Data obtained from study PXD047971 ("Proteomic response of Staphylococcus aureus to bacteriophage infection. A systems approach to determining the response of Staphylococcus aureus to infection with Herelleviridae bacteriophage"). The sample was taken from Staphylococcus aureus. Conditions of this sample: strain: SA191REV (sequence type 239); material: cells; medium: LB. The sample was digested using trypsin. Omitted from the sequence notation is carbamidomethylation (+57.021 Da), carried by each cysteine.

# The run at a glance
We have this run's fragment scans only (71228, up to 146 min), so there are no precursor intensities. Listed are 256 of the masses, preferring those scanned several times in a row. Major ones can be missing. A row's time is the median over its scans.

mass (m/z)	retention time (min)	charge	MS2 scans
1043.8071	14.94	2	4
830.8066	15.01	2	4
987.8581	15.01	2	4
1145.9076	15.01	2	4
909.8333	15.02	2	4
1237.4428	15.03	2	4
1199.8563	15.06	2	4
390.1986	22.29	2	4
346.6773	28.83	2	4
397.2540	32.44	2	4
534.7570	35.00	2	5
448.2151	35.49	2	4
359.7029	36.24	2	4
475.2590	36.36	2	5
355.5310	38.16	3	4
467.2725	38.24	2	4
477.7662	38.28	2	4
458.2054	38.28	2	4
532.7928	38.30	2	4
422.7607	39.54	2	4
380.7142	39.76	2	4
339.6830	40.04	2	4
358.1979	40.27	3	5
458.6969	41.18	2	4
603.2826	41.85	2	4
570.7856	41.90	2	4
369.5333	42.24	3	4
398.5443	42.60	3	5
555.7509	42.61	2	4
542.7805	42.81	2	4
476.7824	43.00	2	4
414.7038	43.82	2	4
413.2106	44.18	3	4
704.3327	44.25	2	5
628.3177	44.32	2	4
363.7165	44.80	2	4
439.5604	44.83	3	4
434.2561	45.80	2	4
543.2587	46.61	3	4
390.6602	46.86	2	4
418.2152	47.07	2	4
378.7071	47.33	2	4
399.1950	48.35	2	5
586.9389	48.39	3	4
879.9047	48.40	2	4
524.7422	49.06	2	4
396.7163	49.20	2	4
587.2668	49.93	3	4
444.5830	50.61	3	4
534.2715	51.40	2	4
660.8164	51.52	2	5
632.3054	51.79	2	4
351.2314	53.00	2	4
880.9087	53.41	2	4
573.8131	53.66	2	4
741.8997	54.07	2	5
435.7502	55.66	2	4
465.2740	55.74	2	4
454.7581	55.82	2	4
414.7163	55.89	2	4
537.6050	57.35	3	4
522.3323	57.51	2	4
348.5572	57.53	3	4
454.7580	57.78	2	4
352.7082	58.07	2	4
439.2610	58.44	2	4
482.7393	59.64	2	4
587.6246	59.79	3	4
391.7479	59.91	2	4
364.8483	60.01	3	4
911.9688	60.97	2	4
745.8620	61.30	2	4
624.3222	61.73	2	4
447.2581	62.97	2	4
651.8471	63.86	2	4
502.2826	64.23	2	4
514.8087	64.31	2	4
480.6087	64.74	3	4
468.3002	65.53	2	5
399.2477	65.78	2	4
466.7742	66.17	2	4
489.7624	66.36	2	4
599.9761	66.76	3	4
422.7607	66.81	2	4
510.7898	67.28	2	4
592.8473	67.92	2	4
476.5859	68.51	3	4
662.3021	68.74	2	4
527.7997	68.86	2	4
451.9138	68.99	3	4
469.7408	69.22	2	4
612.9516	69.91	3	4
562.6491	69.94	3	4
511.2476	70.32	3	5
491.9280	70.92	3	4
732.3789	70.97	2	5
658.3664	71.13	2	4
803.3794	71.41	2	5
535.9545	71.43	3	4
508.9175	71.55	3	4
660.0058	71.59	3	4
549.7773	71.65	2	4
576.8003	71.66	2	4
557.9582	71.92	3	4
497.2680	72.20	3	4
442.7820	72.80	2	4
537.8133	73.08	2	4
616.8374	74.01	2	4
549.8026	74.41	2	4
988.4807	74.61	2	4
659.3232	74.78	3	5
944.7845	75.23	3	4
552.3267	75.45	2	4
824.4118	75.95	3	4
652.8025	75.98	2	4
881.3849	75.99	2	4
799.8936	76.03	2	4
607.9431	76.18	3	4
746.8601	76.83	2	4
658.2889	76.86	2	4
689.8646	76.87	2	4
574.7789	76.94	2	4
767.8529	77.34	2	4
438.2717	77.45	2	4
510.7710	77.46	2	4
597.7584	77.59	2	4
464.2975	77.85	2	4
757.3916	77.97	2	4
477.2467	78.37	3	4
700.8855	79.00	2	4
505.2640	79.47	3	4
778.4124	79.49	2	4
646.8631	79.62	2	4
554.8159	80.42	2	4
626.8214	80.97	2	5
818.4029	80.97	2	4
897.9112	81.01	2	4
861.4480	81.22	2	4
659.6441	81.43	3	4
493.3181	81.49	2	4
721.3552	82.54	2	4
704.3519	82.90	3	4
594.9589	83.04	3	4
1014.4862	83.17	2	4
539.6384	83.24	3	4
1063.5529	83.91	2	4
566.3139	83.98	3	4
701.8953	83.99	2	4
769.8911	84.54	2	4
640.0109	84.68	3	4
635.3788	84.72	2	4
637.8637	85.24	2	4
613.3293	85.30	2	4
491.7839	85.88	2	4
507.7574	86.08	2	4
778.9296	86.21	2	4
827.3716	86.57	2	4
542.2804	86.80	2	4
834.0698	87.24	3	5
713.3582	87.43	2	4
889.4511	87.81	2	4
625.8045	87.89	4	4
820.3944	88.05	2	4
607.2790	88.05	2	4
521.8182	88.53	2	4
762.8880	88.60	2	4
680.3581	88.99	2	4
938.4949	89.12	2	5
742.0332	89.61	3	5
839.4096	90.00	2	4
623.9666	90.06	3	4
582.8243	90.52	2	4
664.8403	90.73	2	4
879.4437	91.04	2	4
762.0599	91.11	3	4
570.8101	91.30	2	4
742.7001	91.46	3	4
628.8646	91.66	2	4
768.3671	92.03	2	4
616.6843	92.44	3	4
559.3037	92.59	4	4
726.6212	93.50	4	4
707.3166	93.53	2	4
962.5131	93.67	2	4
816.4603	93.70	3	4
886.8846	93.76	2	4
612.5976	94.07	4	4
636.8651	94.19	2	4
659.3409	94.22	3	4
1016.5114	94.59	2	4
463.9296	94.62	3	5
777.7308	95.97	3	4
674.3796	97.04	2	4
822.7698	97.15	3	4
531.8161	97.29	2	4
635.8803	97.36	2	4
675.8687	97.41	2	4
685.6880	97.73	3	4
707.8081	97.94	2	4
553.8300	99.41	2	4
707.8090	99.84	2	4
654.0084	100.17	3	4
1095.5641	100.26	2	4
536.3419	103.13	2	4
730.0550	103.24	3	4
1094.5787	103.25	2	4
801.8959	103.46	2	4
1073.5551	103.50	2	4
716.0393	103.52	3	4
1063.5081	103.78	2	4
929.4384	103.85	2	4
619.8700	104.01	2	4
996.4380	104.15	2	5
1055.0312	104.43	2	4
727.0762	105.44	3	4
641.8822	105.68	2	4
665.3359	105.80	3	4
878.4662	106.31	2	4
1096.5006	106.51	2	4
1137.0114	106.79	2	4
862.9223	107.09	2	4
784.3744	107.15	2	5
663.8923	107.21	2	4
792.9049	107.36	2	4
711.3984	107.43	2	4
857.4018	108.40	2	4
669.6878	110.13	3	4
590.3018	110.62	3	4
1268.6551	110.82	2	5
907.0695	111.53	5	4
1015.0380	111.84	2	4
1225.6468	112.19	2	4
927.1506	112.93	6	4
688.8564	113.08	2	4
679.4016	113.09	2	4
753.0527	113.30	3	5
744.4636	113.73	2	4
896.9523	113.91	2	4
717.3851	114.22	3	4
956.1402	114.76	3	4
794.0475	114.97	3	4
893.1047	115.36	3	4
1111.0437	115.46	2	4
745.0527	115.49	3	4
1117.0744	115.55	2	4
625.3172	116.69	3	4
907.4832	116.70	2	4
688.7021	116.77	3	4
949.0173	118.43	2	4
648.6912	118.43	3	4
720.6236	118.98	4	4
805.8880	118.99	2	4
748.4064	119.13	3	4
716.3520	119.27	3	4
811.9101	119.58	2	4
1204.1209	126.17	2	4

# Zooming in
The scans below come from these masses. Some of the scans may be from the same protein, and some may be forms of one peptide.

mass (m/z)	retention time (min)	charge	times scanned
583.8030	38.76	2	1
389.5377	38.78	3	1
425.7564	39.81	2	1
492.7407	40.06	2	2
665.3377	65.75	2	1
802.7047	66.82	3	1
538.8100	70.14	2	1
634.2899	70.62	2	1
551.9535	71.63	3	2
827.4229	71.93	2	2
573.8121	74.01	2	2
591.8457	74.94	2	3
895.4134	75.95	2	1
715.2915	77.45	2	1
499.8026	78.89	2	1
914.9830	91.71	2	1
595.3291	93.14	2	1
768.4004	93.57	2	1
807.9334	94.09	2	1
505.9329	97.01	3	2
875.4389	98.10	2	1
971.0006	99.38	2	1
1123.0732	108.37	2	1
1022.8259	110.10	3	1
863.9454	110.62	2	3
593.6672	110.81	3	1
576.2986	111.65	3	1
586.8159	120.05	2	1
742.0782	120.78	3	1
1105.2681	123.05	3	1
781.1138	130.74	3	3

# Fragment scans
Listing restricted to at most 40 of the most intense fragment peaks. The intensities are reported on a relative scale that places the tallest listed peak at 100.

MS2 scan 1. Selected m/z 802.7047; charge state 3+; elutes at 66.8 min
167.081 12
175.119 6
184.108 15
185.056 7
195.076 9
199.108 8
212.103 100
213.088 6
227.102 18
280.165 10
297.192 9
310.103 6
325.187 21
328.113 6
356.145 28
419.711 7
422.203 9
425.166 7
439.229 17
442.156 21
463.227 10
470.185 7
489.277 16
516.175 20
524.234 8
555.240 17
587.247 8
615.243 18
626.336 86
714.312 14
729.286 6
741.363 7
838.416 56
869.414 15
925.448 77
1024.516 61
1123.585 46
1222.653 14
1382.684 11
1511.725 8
Proposed peptides:
1. DDPNINPEECVVVSPDHGGVTR, 0.98
Protein: Ribose-phosphate pyrophosphokinase (prs, P65236)
Assigned peaks: y1+ (175.119) | PN-CO internal (184.108) | PE-CO internal (199.108) | PN internal (212.103) | DP internal (213.088) | PE internal (227.102) | b3-H2O+ (310.103) | PNI internal (325.187) | b3+ (328.113) | PEE internal (356.145) | y8++ (419.711) | PNIN internal (439.229) | b4+ (442.156) | y9++ (463.227) | NPEE internal (470.185) | y5+ (489.277) | PEEC internal (516.175) | b5+ (555.240) | PEECV internal (615.243) | y6+ (626.336) | PEECVV internal (714.312) | y7+ (741.363) | y8+ (838.416) | y16++ (869.414) | y9+ (925.448) | y10+ (1024.516) | y11+ (1123.585) | y12+ (1222.653) | y13+ (1382.684) | y14+ (1511.725)

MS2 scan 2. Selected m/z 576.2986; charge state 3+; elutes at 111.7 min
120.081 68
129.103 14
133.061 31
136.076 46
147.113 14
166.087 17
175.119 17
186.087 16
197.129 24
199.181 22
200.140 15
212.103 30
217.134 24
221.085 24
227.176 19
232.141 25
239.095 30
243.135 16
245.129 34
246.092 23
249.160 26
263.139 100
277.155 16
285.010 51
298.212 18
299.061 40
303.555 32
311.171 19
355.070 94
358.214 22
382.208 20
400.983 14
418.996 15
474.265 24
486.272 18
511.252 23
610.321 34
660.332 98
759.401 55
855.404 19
Proposed peptides:
1. PNVAEVMNIVGEIEGR, 0.99
Protein: Ribose-phosphate pyrophosphokinase (prs, P65236)
Assigned peaks: y1+ (175.119) | b2+ (212.103) | y2+ (232.141) | b3+ (311.171) | b4+ (382.208) | y4+ (474.265) | b5+ (511.252) | b6+ (610.321) | y6+ (660.332) | y7+ (759.401) | b8+ (855.404)

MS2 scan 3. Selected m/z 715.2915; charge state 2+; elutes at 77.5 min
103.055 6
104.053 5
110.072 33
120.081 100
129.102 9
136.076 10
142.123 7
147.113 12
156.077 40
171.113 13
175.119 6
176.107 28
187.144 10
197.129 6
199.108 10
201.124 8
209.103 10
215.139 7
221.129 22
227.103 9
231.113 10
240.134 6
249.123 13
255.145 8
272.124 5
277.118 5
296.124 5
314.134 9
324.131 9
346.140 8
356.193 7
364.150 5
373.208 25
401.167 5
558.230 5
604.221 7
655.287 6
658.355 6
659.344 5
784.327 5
Proposed peptides:
1. FTDIDYAHADMM, 0.60
2. anything else, 0.40
Protein: Replicative DNA helicase (dnaC_1, A0AB74Q1G1), if the peptide is right
Assigned peaks: Imm-M (104.053) | Imm-H (110.072) | Imm-F (120.081) | Imm-Y (136.076) | AH internal (209.103) | a2+ (221.129) | b2-H2O+ (231.113) | b2+ (249.123) | HAD internal (324.131) | b3-H2O+ (346.140) | b3+ (364.150) | y5+ (604.221)

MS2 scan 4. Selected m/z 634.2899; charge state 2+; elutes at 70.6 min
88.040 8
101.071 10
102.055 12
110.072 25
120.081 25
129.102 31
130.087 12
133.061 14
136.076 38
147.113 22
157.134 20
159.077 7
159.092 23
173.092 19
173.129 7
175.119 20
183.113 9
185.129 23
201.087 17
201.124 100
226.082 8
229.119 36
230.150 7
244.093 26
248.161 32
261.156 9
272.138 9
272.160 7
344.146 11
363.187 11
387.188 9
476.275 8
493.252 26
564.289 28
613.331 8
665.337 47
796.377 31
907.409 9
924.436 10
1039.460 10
Proposed peptides:
1. DLDQMTAGFNR, 0.99
Protein: Replicative DNA helicase (dnaC_1, A0AB74Q1G1)
Assigned peaks: a1+ (88.040) | Imm-Q (101.071) | Imm-F (120.081) | TA internal (173.092) | y1+ (175.119) | a2+ (201.124) | b2+ (229.119) | DQ internal (244.093) | y2-NH3+ (272.138) | b3+ (344.146) | y4+ (493.252) | y5+ (564.289) | y6+ (665.337) | y7+ (796.377) | y8-NH3+ (907.409) | y8+ (924.436) | y9+ (1039.460)

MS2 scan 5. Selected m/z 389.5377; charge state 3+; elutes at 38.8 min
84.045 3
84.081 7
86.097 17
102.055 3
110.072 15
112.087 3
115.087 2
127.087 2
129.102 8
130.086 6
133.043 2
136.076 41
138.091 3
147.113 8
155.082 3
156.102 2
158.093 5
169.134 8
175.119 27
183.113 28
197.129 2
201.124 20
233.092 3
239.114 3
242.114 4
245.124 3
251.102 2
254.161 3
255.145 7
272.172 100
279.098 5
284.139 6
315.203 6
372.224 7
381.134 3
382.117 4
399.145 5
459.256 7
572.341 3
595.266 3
Proposed peptides:
1. CTHPVLSGPAK, 0.99
Protein: Ribose-phosphate pyrophosphokinase (prs, P65236)
Assigned peaks: Imm-K-NH3 (84.081) | Imm-L/I (86.097) | Imm-H (110.072) | y1-H2O+ (129.102) | y1-NH3+ (130.086) | a1+ (133.043) | y1+ (147.113) | y2-NH3+ (201.124) | SGP internal (242.114) | y3+ (315.203) | y4+ (372.224) | b3-H2O+ (381.134) | b3+ (399.145) | y5+ (459.256) | y6+ (572.341) | b5+ (595.266)

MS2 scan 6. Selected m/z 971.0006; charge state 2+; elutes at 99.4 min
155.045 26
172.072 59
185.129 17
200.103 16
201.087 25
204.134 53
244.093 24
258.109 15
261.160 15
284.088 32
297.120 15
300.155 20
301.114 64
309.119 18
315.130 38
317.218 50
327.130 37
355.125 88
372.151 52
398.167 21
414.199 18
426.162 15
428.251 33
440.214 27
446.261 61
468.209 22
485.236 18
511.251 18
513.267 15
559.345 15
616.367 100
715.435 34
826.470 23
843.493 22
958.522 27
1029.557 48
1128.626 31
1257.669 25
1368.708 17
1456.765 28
Proposed peptides:
1. GNEALAQEVADQVGIELGK, 0.99
Protein: Ribose-phosphate pyrophosphokinase (prs, P65236)
Assigned peaks: b2-NH3+ (155.045) | b2+ (172.072) | AL internal (185.129) | AQ internal (200.103) | EA internal (201.087) | y2+ (204.134) | NE internal (244.093) | QE internal (258.109) | b3-NH3+ (284.088) | NEA-H2O internal (297.120) | EVA internal (300.155) | b3+ (301.114) | NEA internal (315.130) | y3+ (317.218) | b4-NH3+ (355.125) | b4+ (372.151) | VADQ internal (414.199) | y4-H2O+ (428.251) | y4+ (446.261) | b5-NH3+ (468.209) | b5+ (485.236) | y5+ (559.345) | y6+ (616.367) | y7+ (715.435) | y8-NH3+ (826.470) | y8+ (843.493) | y9+ (958.522) | y10+ (1029.557) | y11+ (1128.626) | y12+ (1257.669) | y13-NH3+ (1368.708) | y14+ (1456.765)

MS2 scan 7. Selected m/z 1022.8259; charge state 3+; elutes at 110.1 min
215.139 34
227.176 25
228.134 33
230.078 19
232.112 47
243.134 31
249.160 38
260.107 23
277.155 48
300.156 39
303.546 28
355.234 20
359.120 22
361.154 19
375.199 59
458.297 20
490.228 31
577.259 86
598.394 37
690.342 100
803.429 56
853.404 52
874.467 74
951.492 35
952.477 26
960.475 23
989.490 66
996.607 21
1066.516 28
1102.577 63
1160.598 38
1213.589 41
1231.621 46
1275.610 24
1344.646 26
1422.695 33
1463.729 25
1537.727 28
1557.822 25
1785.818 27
Proposed peptides:
1. LIQTADSIANDGYNDELELDAILSDAER selected as M+2, 0.85
2. anything else, 0.15
Protein: Replicative DNA helicase (dnaC_1, A0AB74Q1G1)
Assigned peaks: EL-CO internal (215.139) | b2+ (227.176) | ND internal (230.078) | EL internal (243.134) | LDA internal (300.156) | b3+ (355.234) | NDE internal (359.120) | y3+ (375.199) | y4+ (490.228) | y5+ (577.259) | y6+ (690.342) | y7+ (803.429) | y8+ (874.467) | y9+ (989.490) | y10+ (1102.577) | y11+ (1231.621) | b13-H2O+ (1344.646)

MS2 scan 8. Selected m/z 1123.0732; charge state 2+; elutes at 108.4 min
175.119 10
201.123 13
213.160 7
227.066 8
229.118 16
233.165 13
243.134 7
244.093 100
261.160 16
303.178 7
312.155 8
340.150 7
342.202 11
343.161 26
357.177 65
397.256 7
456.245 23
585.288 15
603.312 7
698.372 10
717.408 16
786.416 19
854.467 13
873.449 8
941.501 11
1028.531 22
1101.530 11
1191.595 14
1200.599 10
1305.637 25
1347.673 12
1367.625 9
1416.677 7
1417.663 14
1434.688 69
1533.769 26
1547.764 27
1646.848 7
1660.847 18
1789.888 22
Proposed peptides:
1. DQLVELIENYSSHGLMIQR, 0.99
Protein: Segregation and condensation protein B (scpB, P60218)
Assigned peaks: y1+ (175.119) | VE-CO internal (201.123) | LV internal (213.160) | b2-NH3+ (227.066) | VE internal (229.118) | EL internal (243.134) | b2+ (244.093) | y2+ (303.178) | b3-NH3+ (340.150) | LVE internal (342.202) | b3+ (357.177) | b4+ (456.245) | b5+ (585.288) | b6+ (698.372) | y6+ (717.408) | y7+ (854.467) | y8+ (941.501) | y9+ (1028.531) | y10+ (1191.595) | y11+ (1305.637) | y12-H2O+ (1416.677) | y12-NH3+ (1417.663) | y12+ (1434.688) | y13+ (1547.764) | y14+ (1660.847) | y15+ (1789.888)

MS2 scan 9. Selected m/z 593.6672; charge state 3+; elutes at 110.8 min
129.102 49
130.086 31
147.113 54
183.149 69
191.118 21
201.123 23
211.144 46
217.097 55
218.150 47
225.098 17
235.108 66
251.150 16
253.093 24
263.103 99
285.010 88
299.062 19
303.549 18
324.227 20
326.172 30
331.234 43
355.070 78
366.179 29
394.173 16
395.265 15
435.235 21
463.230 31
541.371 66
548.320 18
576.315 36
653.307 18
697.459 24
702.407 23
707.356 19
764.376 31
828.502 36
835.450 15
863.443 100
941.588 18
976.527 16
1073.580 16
Proposed peptides:
1. FDIPIDHLMGVPILAK, 0.99
Protein: Ribose-phosphate pyrophosphokinase (prs, P65236)
Assigned peaks: y1-H2O+ (129.102) | y1-NH3+ (130.086) | y1+ (147.113) | y2-NH3+ (201.123) | y2+ (218.150) | a2+ (235.108) | b2+ (263.103) | IPI internal (324.227) | DIP internal (326.172) | y3+ (331.234) | IDH internal (366.179) | PILA internal (395.265) | PIDH internal (463.230) | y5+ (541.371) | PIDHL internal (576.315) | y7+ (697.459) | y13++ (702.407) | PIDHLM internal (707.356) | y8+ (828.502) | y9+ (941.588)

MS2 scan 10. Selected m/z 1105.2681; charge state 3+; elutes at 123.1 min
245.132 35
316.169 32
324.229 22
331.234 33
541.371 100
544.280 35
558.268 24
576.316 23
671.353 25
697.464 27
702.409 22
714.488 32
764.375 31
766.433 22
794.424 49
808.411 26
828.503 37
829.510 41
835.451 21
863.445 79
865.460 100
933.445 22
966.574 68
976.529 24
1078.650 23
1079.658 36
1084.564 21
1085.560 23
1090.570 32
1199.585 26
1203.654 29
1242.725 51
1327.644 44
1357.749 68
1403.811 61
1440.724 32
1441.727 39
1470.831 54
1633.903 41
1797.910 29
Compared with scan 9, the neutral mass is about 1534.80 Da heavier. Shared peaks include scan 9's y3+, y5+, y7+, y8+ and y13++. Shifted by that mass: that scan's b2+ to 1797.910 (b16+ here).
Proposed peptides:
1. MIALDLHAPQIQGFFDIPIDHLMGVPILAK, 0.90
Protein: Ribose-phosphate pyrophosphokinase (prs, P65236)
Assigned peaks: b2+ (245.132) | b3+ (316.169) | IPI internal (324.229) | y3+ (331.234) | y5+ (541.371) | b5+ (544.280) | PIDHL internal (576.316) | PQIQGF internal (671.353) | y7+ (697.464) | y13++ (702.409) | a7+ (766.433) | b7+ (794.424) | y8+ (828.503) | b8+ (865.460) | y10+ (1078.650) | b10+ (1090.570) | b11+ (1203.654) | y13+ (1403.811) | b16+ (1797.910)

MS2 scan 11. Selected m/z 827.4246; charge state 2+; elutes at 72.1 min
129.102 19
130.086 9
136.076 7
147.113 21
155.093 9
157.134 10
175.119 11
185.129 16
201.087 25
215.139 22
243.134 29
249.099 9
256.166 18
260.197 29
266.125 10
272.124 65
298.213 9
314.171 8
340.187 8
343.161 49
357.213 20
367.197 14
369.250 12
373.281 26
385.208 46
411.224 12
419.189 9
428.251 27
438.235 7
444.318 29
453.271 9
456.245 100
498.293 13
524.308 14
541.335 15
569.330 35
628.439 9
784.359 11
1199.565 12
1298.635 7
Proposed peptides:
1. ELIVTNSIHLDEDR, 0.90
Protein: Ribose-phosphate pyrophosphokinase (prs, P65236)
Assigned peaks: y1+ (175.119) | a2+ (215.139) | b2+ (243.134) | y3+ (419.189) | y6+ (784.359) | y10+ (1199.565) | y11+ (1298.635)

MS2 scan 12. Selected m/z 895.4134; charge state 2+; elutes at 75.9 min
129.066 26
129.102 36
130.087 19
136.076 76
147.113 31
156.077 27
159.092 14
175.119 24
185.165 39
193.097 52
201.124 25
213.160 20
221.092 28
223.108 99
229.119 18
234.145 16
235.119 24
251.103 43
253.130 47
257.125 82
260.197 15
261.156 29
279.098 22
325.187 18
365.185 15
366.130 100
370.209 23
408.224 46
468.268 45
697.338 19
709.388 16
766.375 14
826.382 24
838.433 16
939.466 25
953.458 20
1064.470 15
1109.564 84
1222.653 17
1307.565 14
Proposed peptides: not identified

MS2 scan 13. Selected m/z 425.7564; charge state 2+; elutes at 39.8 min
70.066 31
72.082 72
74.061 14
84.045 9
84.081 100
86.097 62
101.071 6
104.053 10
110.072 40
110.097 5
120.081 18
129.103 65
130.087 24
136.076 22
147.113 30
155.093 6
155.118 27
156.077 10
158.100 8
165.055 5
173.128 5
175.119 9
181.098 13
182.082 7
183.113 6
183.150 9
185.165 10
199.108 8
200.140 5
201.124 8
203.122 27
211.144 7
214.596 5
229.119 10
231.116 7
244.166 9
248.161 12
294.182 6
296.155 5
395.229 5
Proposed peptides:
1. KVEVFTK, 0.70
2. IDVKTFK, 0.05
3. anything else, 0.25
Protein: Methionine transporter MetT (metT, A0A133PW24), if the peptide is right
Assigned peaks under the best match: Imm-V (72.082) | Imm-T (74.061) | Imm-E-H2O (84.045) | Imm-K-NH3 (84.081) | Imm-F (120.081) | y1-H2O+ (129.103) | y1-NH3+ (130.087) | y1+ (147.113) | b2-NH3+ (211.144) | y2+ (248.161) | y3+ (395.229)

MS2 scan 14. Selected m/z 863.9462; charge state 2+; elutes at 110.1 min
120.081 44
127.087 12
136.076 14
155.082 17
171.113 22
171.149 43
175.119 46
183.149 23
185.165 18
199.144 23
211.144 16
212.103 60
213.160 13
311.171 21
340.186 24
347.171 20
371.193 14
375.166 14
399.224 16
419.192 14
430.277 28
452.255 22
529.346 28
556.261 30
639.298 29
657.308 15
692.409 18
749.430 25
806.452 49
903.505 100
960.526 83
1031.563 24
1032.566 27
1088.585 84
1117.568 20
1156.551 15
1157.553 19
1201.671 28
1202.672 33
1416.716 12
Proposed peptides:
1. PNVAEVMNIVGEIEGR, 0.25
2. anything else, 0.75
Protein: Ribose-phosphate pyrophosphokinase (prs, P65236), if the peptide is right
Assigned peaks: y1+ (175.119) | b2+ (212.103) | b3+ (311.171) | y10+ (1117.568) | y13+ (1416.716)

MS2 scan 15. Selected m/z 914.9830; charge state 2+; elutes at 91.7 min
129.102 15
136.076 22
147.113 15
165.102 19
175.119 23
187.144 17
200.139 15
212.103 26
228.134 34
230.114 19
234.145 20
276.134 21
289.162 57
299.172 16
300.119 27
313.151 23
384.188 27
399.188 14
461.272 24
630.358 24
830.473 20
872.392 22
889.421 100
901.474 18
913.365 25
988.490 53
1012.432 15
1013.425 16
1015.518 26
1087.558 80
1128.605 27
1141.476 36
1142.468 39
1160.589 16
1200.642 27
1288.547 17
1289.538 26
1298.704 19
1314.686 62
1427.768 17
Proposed peptides:
1. ASAATINIVVPYYGYAR, 0.99
Protein: Ribose-phosphate pyrophosphokinase (prs, P65236)
Assigned peaks: Imm-Y (136.076) | y1+ (175.119) | IN-CO internal (200.139) | b3-H2O+ (212.103) | IN internal (228.134) | b3+ (230.114) | b5-H2O+ (384.188) | y7-NH3+ (872.392) | y7+ (889.421) | y8+ (988.490) | y9+ (1087.558) | y11+ (1314.686) | y12+ (1427.768)
Probable second peptide in the scan: MIDHGMNNVEFIAINTDGQALNLSK (3+, m/z 915.78): y1+ (147.113) | y2+ (234.145) | y4+ (461.272) | y8+ (830.473) | b8+ (913.365) | b9+ (1012.432) | b10+ (1141.476) | y11+ (1160.589) | b11+ (1288.547)

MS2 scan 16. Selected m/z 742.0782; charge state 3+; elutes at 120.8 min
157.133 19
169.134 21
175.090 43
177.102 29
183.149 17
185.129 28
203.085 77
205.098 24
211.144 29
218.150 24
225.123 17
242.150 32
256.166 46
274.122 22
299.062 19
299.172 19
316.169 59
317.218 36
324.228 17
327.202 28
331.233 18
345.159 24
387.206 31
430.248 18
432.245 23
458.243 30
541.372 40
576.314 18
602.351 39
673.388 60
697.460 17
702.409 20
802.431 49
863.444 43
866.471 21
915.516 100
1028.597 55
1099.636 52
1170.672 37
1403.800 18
Against scan 9, the neutral mass is about 445.23 Da heavier. Recurring here: scan 9's y2+, y3+, y5+, y7+ and y13++.
Proposed peptides:
1. IQGFFDIPIDHLMGVPILAK, 0.90
Protein: Ribose-phosphate pyrophosphokinase (prs, P65236)
Assigned peaks: y2+ (218.150) | b2-NH3+ (225.123) | b2+ (242.150) | b3+ (299.172) | y3+ (331.233) | y5+ (541.372) | y7+ (697.460) | y13++ (702.409) | y13+ (1403.800)

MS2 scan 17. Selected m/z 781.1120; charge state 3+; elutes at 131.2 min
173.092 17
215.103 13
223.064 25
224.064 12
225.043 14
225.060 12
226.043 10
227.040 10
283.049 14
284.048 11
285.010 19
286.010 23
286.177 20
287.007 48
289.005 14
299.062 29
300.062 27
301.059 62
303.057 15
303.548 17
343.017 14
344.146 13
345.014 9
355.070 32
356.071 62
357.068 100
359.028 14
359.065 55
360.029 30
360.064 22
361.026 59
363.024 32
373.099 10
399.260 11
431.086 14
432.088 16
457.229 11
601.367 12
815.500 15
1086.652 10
Proposed peptides:
1. TAIIIDDIIDTAGTITLAAQALK, 0.90
Protein: Ribose-phosphate pyrophosphokinase (prs, P65236)
Assigned peaks: b2+ (173.092) | b3+ (286.177) | b4+ (399.260) | y6+ (601.367) | y8+ (815.500) | y11+ (1086.652)

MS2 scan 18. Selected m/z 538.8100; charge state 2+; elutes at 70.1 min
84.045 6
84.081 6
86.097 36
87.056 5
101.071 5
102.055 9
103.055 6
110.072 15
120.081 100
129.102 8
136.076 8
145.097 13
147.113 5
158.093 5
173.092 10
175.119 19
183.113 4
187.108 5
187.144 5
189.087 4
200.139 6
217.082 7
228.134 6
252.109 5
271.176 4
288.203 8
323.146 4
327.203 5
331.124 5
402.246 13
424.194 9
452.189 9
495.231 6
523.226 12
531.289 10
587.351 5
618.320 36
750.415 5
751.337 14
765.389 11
Proposed peptides:
1. TAFALNIAQK, 0.90
Protein: Replicative DNA helicase (dnaC_1, A0AB74Q1G1)
Assigned peaks: Imm-Q-NH3 (84.045) | Imm-K-NH3 (84.081) | Imm-L/I (86.097) | Imm-N (87.056) | Imm-Q (101.071) | Imm-F (120.081) | y1-H2O+ (129.102) | a2+ (145.097) | y1+ (147.113) | b2+ (173.092) | LN-CO internal (200.139) | LN internal (228.134) | b6+ (618.320)
Probable second peptide in the scan: AENHAIDVFSENLR (3+, m/z 538.93): y1+ (175.119) | y2+ (288.203) | y3+ (402.246) | b4+ (452.189) | b5+ (523.226) | y4+ (531.289) | b7+ (751.337) | y6+ (765.389)

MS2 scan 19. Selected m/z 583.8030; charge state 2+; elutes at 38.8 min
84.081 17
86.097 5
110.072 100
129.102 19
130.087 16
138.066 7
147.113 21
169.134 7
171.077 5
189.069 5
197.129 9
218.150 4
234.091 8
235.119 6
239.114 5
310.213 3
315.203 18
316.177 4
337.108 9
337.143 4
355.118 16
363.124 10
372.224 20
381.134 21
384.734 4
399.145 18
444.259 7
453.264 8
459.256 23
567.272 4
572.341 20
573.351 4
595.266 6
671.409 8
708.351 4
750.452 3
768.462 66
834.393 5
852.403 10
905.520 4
Same neutral mass as scan 5, at another charge and at about the same time. Recurring here: that scan's b3+, b5+, y1+, y3+, y4+, y5+ and y6+.
Proposed peptides:
1. CTHPVLSGPAK, 0.99
Protein: Ribose-phosphate pyrophosphokinase (prs, P65236)
Assigned peaks: Imm-K-NH3 (84.081) | Imm-L/I (86.097) | Imm-H (110.072) | y1-H2O+ (129.102) | y1-NH3+ (130.087) | y1+ (147.113) | PV-CO internal (169.134) | PV internal (197.129) | y2+ (218.150) | a2+ (234.091) | HP internal (235.119) | TH internal (239.114) | PVL internal (310.213) | y3+ (315.203) | y4+ (372.224) | b3-H2O+ (381.134) | y8++ (384.734) | b3+ (399.145) | y9-H2O++ (444.259) | y9++ (453.264) | y5+ (459.256) | a5+ (567.272) | y6+ (572.341) | b5+ (595.266) | y7+ (671.409) | b6+ (708.351) | y8-H2O+ (750.452) | y8+ (768.462) | b8-H2O+ (834.393) | b8+ (852.403) | y9+ (905.520)

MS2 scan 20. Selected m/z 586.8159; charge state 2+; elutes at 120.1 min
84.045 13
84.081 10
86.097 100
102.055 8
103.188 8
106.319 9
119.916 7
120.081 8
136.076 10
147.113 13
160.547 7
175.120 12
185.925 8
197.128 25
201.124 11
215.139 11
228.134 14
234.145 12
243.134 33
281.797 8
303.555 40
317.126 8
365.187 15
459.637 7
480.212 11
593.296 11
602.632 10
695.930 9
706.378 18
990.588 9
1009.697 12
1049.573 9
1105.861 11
Proposed peptides:
1. [Gln->pyro-Glu]-QLLEILDMSK, 0.99
Protein: Segregation and condensation protein B (scpB, P60218)
Assigned peaks: a1+ (84.045) | Imm-K-NH3 (84.081) | Imm-L/I (86.097) | Imm-E (102.055) | y1+ (147.113) | a2+ (197.128) | LE-CO internal (215.139) | y2+ (234.145) | LE internal (243.134) | y3+ (365.187) | y4+ (480.212) | y5+ (593.296) | y6+ (706.378)

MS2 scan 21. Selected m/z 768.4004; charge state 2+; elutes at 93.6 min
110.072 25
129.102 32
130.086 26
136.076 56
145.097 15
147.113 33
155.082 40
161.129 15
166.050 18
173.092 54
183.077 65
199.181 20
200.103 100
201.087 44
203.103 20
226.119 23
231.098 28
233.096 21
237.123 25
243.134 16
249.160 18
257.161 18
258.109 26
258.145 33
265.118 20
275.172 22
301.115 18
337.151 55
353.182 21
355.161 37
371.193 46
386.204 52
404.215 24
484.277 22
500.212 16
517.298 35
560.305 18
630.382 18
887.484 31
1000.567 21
Proposed peptides:
1. EAATYIEQLIEQK, 0.99
Protein: Segregation and condensation protein B (scpB, P60218)
Assigned peaks: y1-H2O+ (129.102) | y1-NH3+ (130.086) | Imm-Y (136.076) | y1+ (147.113) | a2+ (173.092) | b2-H2O+ (183.077) | b2+ (201.087) | TY-CO internal (237.123) | IE internal (243.134) | y2-H2O+ (257.161) | EQ internal (258.109) | y2-NH3+ (258.145) | TY internal (265.118) | y2+ (275.172) | IEQ-H2O internal (353.182) | b4-H2O+ (355.161) | IEQ internal (371.193) | y3-H2O+ (386.204) | y3+ (404.215) | IEQL internal (484.277) | y4+ (517.298) | y5+ (630.382) | y7+ (887.484) | y8+ (1000.567)

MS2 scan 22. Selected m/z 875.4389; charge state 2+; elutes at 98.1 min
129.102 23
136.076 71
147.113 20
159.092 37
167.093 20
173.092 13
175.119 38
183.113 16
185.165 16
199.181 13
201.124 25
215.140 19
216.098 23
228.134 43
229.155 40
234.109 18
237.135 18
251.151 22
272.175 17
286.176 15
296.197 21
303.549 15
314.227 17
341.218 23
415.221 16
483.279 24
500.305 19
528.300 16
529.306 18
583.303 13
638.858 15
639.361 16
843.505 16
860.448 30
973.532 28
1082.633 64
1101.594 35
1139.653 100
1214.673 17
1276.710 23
Proposed peptides:
1. FSDGEIQINIEESIR, 0.90
Protein: Ribose-phosphate pyrophosphokinase (prs, P65236)
Assigned peaks: y1+ (175.119) | y7+ (860.448) | y8+ (973.532) | y9+ (1101.594) | y10+ (1214.673)

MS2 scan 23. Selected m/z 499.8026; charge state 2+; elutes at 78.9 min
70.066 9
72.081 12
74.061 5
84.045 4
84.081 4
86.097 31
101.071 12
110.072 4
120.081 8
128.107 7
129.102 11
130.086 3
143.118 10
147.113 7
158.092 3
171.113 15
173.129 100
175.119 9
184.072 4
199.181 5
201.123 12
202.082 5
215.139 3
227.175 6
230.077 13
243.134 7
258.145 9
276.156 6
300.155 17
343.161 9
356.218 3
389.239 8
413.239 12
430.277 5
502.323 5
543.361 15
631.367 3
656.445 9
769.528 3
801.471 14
Proposed peptides:
1. NDLIILAAR, 0.99
Protein: Replicative DNA helicase (dnaC_1, A0AB74Q1G1)
Assigned peaks: Imm-L/I (86.097) | y1-NH3+ (158.092) | y1+ (175.119) | a2+ (202.082) | b2+ (230.077) | b3+ (343.161) | y4+ (430.277) | y5+ (543.361) | y6+ (656.445) | y7+ (769.528)

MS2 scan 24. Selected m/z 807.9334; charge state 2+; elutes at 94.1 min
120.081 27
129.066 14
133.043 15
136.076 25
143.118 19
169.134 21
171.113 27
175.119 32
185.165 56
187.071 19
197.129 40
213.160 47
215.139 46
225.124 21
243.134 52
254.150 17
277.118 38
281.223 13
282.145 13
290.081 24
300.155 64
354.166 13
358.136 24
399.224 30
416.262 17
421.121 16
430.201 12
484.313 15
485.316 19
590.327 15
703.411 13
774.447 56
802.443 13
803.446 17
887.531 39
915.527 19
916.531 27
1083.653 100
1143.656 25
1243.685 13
Proposed peptides:
1. ELECPVIALSQLSR, 0.99
Protein: Replicative DNA helicase (dnaC_1, A0AB74Q1G1)
Assigned peaks: Imm-C(cam) (133.043) | y1+ (175.119) | a2+ (215.139) | b2-H2O+ (225.124) | b2+ (243.134) | b3-H2O+ (354.166) | y5+ (590.327) | y6+ (703.411) | y7+ (774.447) | y8+ (887.531) | y10+ (1083.653) | y11+ (1243.685)
Probable second peptide in the scan: NDQINILVATDVAAR (2+, m/z 806.94): b3+ (358.136) | y4+ (416.262) | y8+ (802.443) | y9+ (915.527)

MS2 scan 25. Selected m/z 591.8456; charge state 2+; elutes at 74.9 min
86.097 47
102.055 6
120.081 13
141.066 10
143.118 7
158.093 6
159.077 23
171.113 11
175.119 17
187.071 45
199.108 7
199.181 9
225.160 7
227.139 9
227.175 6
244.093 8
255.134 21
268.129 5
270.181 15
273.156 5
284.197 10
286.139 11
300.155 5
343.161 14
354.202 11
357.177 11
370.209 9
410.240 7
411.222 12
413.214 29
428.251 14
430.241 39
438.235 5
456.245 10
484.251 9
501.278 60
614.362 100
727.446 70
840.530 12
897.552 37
Relative to scan 23, the neutral mass is about 184.09 Da heavier. Shared peaks include that scan's b3+. Shifted by that mass: that scan's y4+ to 614.362 (y6+ here), y5+ to 727.446 (y7+ here), y6+ to 840.530 (y8+ here).
Proposed peptides:
1. NDLIILAARPS, 0.99
Protein: Replicative DNA helicase (dnaC_1, A0AB74Q1G1)
Assigned peaks: Imm-L/I (86.097) | LI-CO internal (199.181) | LI internal (227.175) | b3+ (343.161) | y4-NH3+ (413.214) | a4+ (428.251) | y4+ (430.241) | b4-H2O+ (438.235) | b4+ (456.245) | y5-NH3+ (484.251) | y5+ (501.278) | y6+ (614.362) | y7+ (727.446) | y8+ (840.530)

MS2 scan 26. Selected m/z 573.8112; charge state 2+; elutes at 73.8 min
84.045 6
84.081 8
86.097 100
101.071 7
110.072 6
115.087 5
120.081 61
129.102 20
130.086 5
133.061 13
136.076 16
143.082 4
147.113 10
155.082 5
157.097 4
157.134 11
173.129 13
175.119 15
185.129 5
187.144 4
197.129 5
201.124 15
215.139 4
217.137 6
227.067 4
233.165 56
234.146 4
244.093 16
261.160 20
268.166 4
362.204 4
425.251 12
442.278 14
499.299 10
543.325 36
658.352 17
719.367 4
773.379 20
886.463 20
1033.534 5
Proposed peptides:
1. IFIDDTPGIR, 0.99
Protein: Replicative DNA helicase (dnaC_1, A0AB74Q1G1)
Assigned peaks: Imm-L/I (86.097) | Imm-F (120.081) | PG internal (155.082) | y1+ (175.119) | a2+ (233.165) | b2+ (261.160) | PGI internal (268.166) | y4-NH3+ (425.251) | y4+ (442.278) | y5+ (543.325) | y6+ (658.352) | y7+ (773.379) | y8+ (886.463) | y9+ (1033.534)

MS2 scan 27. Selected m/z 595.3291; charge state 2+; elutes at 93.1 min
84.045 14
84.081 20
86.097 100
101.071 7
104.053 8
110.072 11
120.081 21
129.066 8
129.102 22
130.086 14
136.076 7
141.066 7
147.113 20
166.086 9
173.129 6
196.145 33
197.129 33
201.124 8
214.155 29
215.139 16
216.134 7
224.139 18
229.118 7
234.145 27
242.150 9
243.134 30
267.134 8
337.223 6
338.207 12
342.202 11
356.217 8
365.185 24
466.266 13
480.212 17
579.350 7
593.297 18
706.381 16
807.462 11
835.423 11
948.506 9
Compared with scan 20, this peptide measures about 17.03 Da heavier. Recurring here: that scan's y1+, y2+, y3+, y4+, y5+ and y6+.
Proposed peptides:
1. QLLEILDMSK, 0.99
Protein: Segregation and condensation protein B (scpB, P60218)
Assigned peaks: Imm-E-H2O (84.045) | Imm-K-NH3 (84.081) | Imm-L/I (86.097) | a1+ (101.071) | Imm-M (104.053) | y1-H2O+ (129.102) | y1-NH3+ (130.086) | y1+ (147.113) | LD-CO internal (201.124) | a2+ (214.155) | LE-CO internal (215.139) | y2-H2O+ (216.134) | b2-H2O+ (224.139) | LD internal (229.118) | y2+ (234.145) | b2+ (242.150) | LE internal (243.134) | b3-H2O+ (337.223) | b3-NH3+ (338.207) | ILD internal (342.202) | LLE internal (356.217) | y3+ (365.185) | b4-H2O+ (466.266) | y4+ (480.212) | b5-H2O+ (579.350) | y5+ (593.297) | y6+ (706.381) | b7-H2O+ (807.462) | y7+ (835.423) | y8+ (948.506)

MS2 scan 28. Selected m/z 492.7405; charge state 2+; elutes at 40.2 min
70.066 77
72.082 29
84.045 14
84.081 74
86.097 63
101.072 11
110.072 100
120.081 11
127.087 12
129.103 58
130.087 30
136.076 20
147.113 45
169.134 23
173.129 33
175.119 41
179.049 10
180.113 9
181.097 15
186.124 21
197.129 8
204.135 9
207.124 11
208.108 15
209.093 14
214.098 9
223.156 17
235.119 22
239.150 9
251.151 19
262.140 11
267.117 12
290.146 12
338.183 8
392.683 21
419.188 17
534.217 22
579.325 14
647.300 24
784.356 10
Against scan 11, this peptide measures about 669.37 Da lighter. Recurring here: that scan's y1+, y3+ and y6+.
Proposed peptides:
1. SIHLDEDR, 0.99
Protein: Ribose-phosphate pyrophosphokinase (prs, P65236)
Assigned peaks: Imm-E-H2O (84.045) | Imm-L/I (86.097) | Imm-H (110.072) | a2+ (173.129) | y1+ (175.119) | y2+ (290.146) | b3+ (338.183) | y6++ (392.683) | y3+ (419.188) | y4+ (534.217) | y5+ (647.300) | y6+ (784.356)

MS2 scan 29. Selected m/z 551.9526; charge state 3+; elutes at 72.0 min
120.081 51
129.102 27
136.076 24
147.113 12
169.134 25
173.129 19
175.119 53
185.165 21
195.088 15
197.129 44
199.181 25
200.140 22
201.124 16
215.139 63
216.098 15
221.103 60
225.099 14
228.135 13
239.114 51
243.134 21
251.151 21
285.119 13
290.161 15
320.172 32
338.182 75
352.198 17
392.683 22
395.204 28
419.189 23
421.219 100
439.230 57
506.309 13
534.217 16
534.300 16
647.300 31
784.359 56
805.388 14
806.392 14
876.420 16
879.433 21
Same neutral mass as scan 11, in a different charge state and at about the same time. Recurring here: that scan's b2+, y1+, y3+ and y6+.
Proposed peptides:
1. ELIVTNSIHLDEDR, 0.90
Protein: Ribose-phosphate pyrophosphokinase (prs, P65236)
Assigned peaks: y1+ (175.119) | a2+ (215.139) | b2+ (243.134) | SIH-H2O internal (320.172) | SIH internal (338.182) | y6++ (392.683) | y3+ (419.189) | y4+ (534.217) | y5+ (647.300) | y6+ (784.359) | y7-H2O+ (879.433)

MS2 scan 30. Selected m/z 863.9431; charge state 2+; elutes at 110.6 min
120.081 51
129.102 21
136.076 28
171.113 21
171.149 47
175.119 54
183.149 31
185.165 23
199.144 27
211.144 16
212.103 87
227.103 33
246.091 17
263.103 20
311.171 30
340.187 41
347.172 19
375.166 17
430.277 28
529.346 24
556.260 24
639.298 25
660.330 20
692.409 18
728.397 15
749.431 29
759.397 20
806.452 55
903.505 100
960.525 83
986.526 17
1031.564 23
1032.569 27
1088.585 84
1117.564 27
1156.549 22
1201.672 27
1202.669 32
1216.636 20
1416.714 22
The same neutral mass as scan 2, in a different charge state. Shared peaks include that scan's b2+, b3+, y1+, y6+ and y7+.
Proposed peptides:
1. PNVAEVMNIVGEIEGR, 0.99
Protein: Ribose-phosphate pyrophosphokinase (prs, P65236)
Assigned peaks: y1+ (175.119) | b2+ (212.103) | b3+ (311.171) | y6+ (660.330) | y7+ (759.397) | y9+ (986.526) | y10+ (1117.564) | y11+ (1216.636) | y13+ (1416.714)

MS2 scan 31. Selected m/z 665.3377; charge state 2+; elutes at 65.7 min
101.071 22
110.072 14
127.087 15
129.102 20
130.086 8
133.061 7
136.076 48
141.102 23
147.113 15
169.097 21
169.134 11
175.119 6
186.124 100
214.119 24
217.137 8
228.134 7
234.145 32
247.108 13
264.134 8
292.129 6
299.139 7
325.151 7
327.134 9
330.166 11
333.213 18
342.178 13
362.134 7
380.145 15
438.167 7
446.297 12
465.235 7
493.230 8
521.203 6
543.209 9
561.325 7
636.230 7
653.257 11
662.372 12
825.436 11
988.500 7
Proposed peptides:
1. NVQYYTDIVSK, 0.99
Protein: Replicative DNA helicase (dnaC_1, A0AB74Q1G1)
Assigned peaks: Imm-Q (101.071) | y1-H2O+ (129.102) | y1-NH3+ (130.086) | Imm-Y (136.076) | y1+ (147.113) | a2+ (186.124) | b2+ (214.119) | VQ internal (228.134) | y2+ (234.145) | QY-CO internal (264.134) | QY internal (292.129) | YY-CO internal (299.139) | b3-NH3+ (325.151) | YY internal (327.134) | TDI internal (330.166) | y3+ (333.213) | b3+ (342.178) | YTD-H2O internal (362.134) | YTD internal (380.145) | y4+ (446.297) | YTDI internal (493.230) | YYTD internal (543.209) | y5+ (561.325) | y6+ (662.372) | y7+ (825.436) | y8+ (988.500)

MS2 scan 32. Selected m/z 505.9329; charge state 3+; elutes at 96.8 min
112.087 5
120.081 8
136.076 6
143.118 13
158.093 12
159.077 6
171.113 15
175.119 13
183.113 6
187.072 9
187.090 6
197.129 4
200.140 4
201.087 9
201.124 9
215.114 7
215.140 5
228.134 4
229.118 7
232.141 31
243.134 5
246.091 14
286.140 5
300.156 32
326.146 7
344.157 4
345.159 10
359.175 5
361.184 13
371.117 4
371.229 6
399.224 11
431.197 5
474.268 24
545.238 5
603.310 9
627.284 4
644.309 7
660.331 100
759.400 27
Relative to scan 30, this peptide measures about 211.09 Da lighter. The peaks in common include that scan's y1+, y6+ and y7+.
Proposed peptides:
1. VAEVMNIVGEIEGR, 0.99
Protein: Ribose-phosphate pyrophosphokinase (prs, P65236)
Assigned peaks: Imm-R-NH3 (112.087) | a2+ (143.118) | y1-NH3+ (158.093) | GE-CO internal (159.077) | b2+ (171.113) | y1+ (175.119) | GE internal (187.072) | NI-CO internal (200.140) | AE internal (201.087) | EV-CO internal (201.124) | y2-NH3+ (215.114) | EI-CO internal (215.140) | NI internal (228.134) | EV internal (229.118) | y2+ (232.141) | EI internal (243.134) | MN internal (246.091) | VGE internal (286.140) | b3+ (300.156) | y3-NH3+ (344.157) | VMN internal (345.159) | MNI internal (359.175) | y3+ (361.184) | a4+ (371.229) | b4+ (399.224) | AEVM internal (431.197) | y4+ (474.268) | y5+ (603.310) | b6-NH3+ (627.284) | b6+ (644.309) | y6+ (660.331) | y7+ (759.400)

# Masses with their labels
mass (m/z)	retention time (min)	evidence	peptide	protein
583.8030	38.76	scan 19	CTHPVLSGPAK	prs
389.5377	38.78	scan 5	CTHPVLSGPAK	prs
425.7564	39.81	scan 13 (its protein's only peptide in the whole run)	KVEVFTK (uncertain)	metT, if the peptide is right (rests on one peptide)
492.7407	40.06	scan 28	SIHLDEDR	prs
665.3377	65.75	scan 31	NVQYYTDIVSK	Replicative DNA helicase (A0AB74Q1G1)
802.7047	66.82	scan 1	DDPNINPEECVVVSPDHGGVTR	prs
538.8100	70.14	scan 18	TAFALNIAQK	Replicative DNA helicase (A0AB74Q1G1)
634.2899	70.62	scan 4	DLDQMTAGFNR	Replicative DNA helicase (A0AB74Q1G1)
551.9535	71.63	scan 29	ELIVTNSIHLDEDR	prs
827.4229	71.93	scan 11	ELIVTNSIHLDEDR	prs
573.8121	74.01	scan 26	IFIDDTPGIR	Replicative DNA helicase (A0AB74Q1G1)
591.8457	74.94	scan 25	NDLIILAARPS	Replicative DNA helicase (A0AB74Q1G1)
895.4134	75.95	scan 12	not assigned	-
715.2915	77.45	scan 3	FTDIDYAHADMM (uncertain)	Replicative DNA helicase (A0AB74Q1G1), if the peptide is right
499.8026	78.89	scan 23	NDLIILAAR	Replicative DNA helicase (A0AB74Q1G1)
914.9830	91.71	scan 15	ASAATINIVVPYYGYAR	prs
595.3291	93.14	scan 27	QLLEILDMSK	scpB
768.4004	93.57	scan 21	EAATYIEQLIEQK	scpB
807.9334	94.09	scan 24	ELECPVIALSQLSR	Replicative DNA helicase (A0AB74Q1G1)
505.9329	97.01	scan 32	VAEVMNIVGEIEGR	prs
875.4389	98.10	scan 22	FSDGEIQINIEESIR	prs
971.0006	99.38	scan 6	GNEALAQEVADQVGIELGK	prs
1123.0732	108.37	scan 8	DQLVELIENYSSHGLMIQR	scpB
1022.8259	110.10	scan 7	LIQTADSIANDGYNDELELDAILSDAER selected as M+2	Replicative DNA helicase (A0AB74Q1G1)
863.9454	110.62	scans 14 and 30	PNVAEVMNIVGEIEGR	prs
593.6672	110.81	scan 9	FDIPIDHLMGVPILAK	prs
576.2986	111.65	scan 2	PNVAEVMNIVGEIEGR	prs
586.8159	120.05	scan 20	[Gln->pyro-Glu]-QLLEILDMSK	scpB
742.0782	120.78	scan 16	IQGFFDIPIDHLMGVPILAK	prs
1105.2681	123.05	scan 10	MIALDLHAPQIQGFFDIPIDHLMGVPILAK	prs
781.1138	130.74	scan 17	TAIIIDDIIDTAGTITLAAQALK	prs

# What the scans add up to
- Scans 1, 2, 5, 6, 9, 10, 11, 15, 16, 17, 19, 22, 28, 29, 30 and 32: 13 peptides of Ribose-phosphate pyrophosphokinase (prs, P65236). These scans cover residues 18-36, 42-56, 87-103, 131-160, 164-185, 207-245, 256-266 and 276-289 of its 321 residues. Scan 14 may belong here too.
- Scans 4, 7, 18, 23, 24, 25, 26 and 31: 8 peptides of Replicative DNA helicase (dnaC_1, A0AB74Q1G1). These scans cover residues 101-111, 118-145, 192-213, 217-226, 289-298 and 354-367 of its 466 residues. Scan 3 may belong here too.
- Scans 8, 20, 21 and 27: 3 peptides of Segregation and condensation protein B (scpB, P60218). These scans cover residues 23-51 and 63-75 of its 180 residues.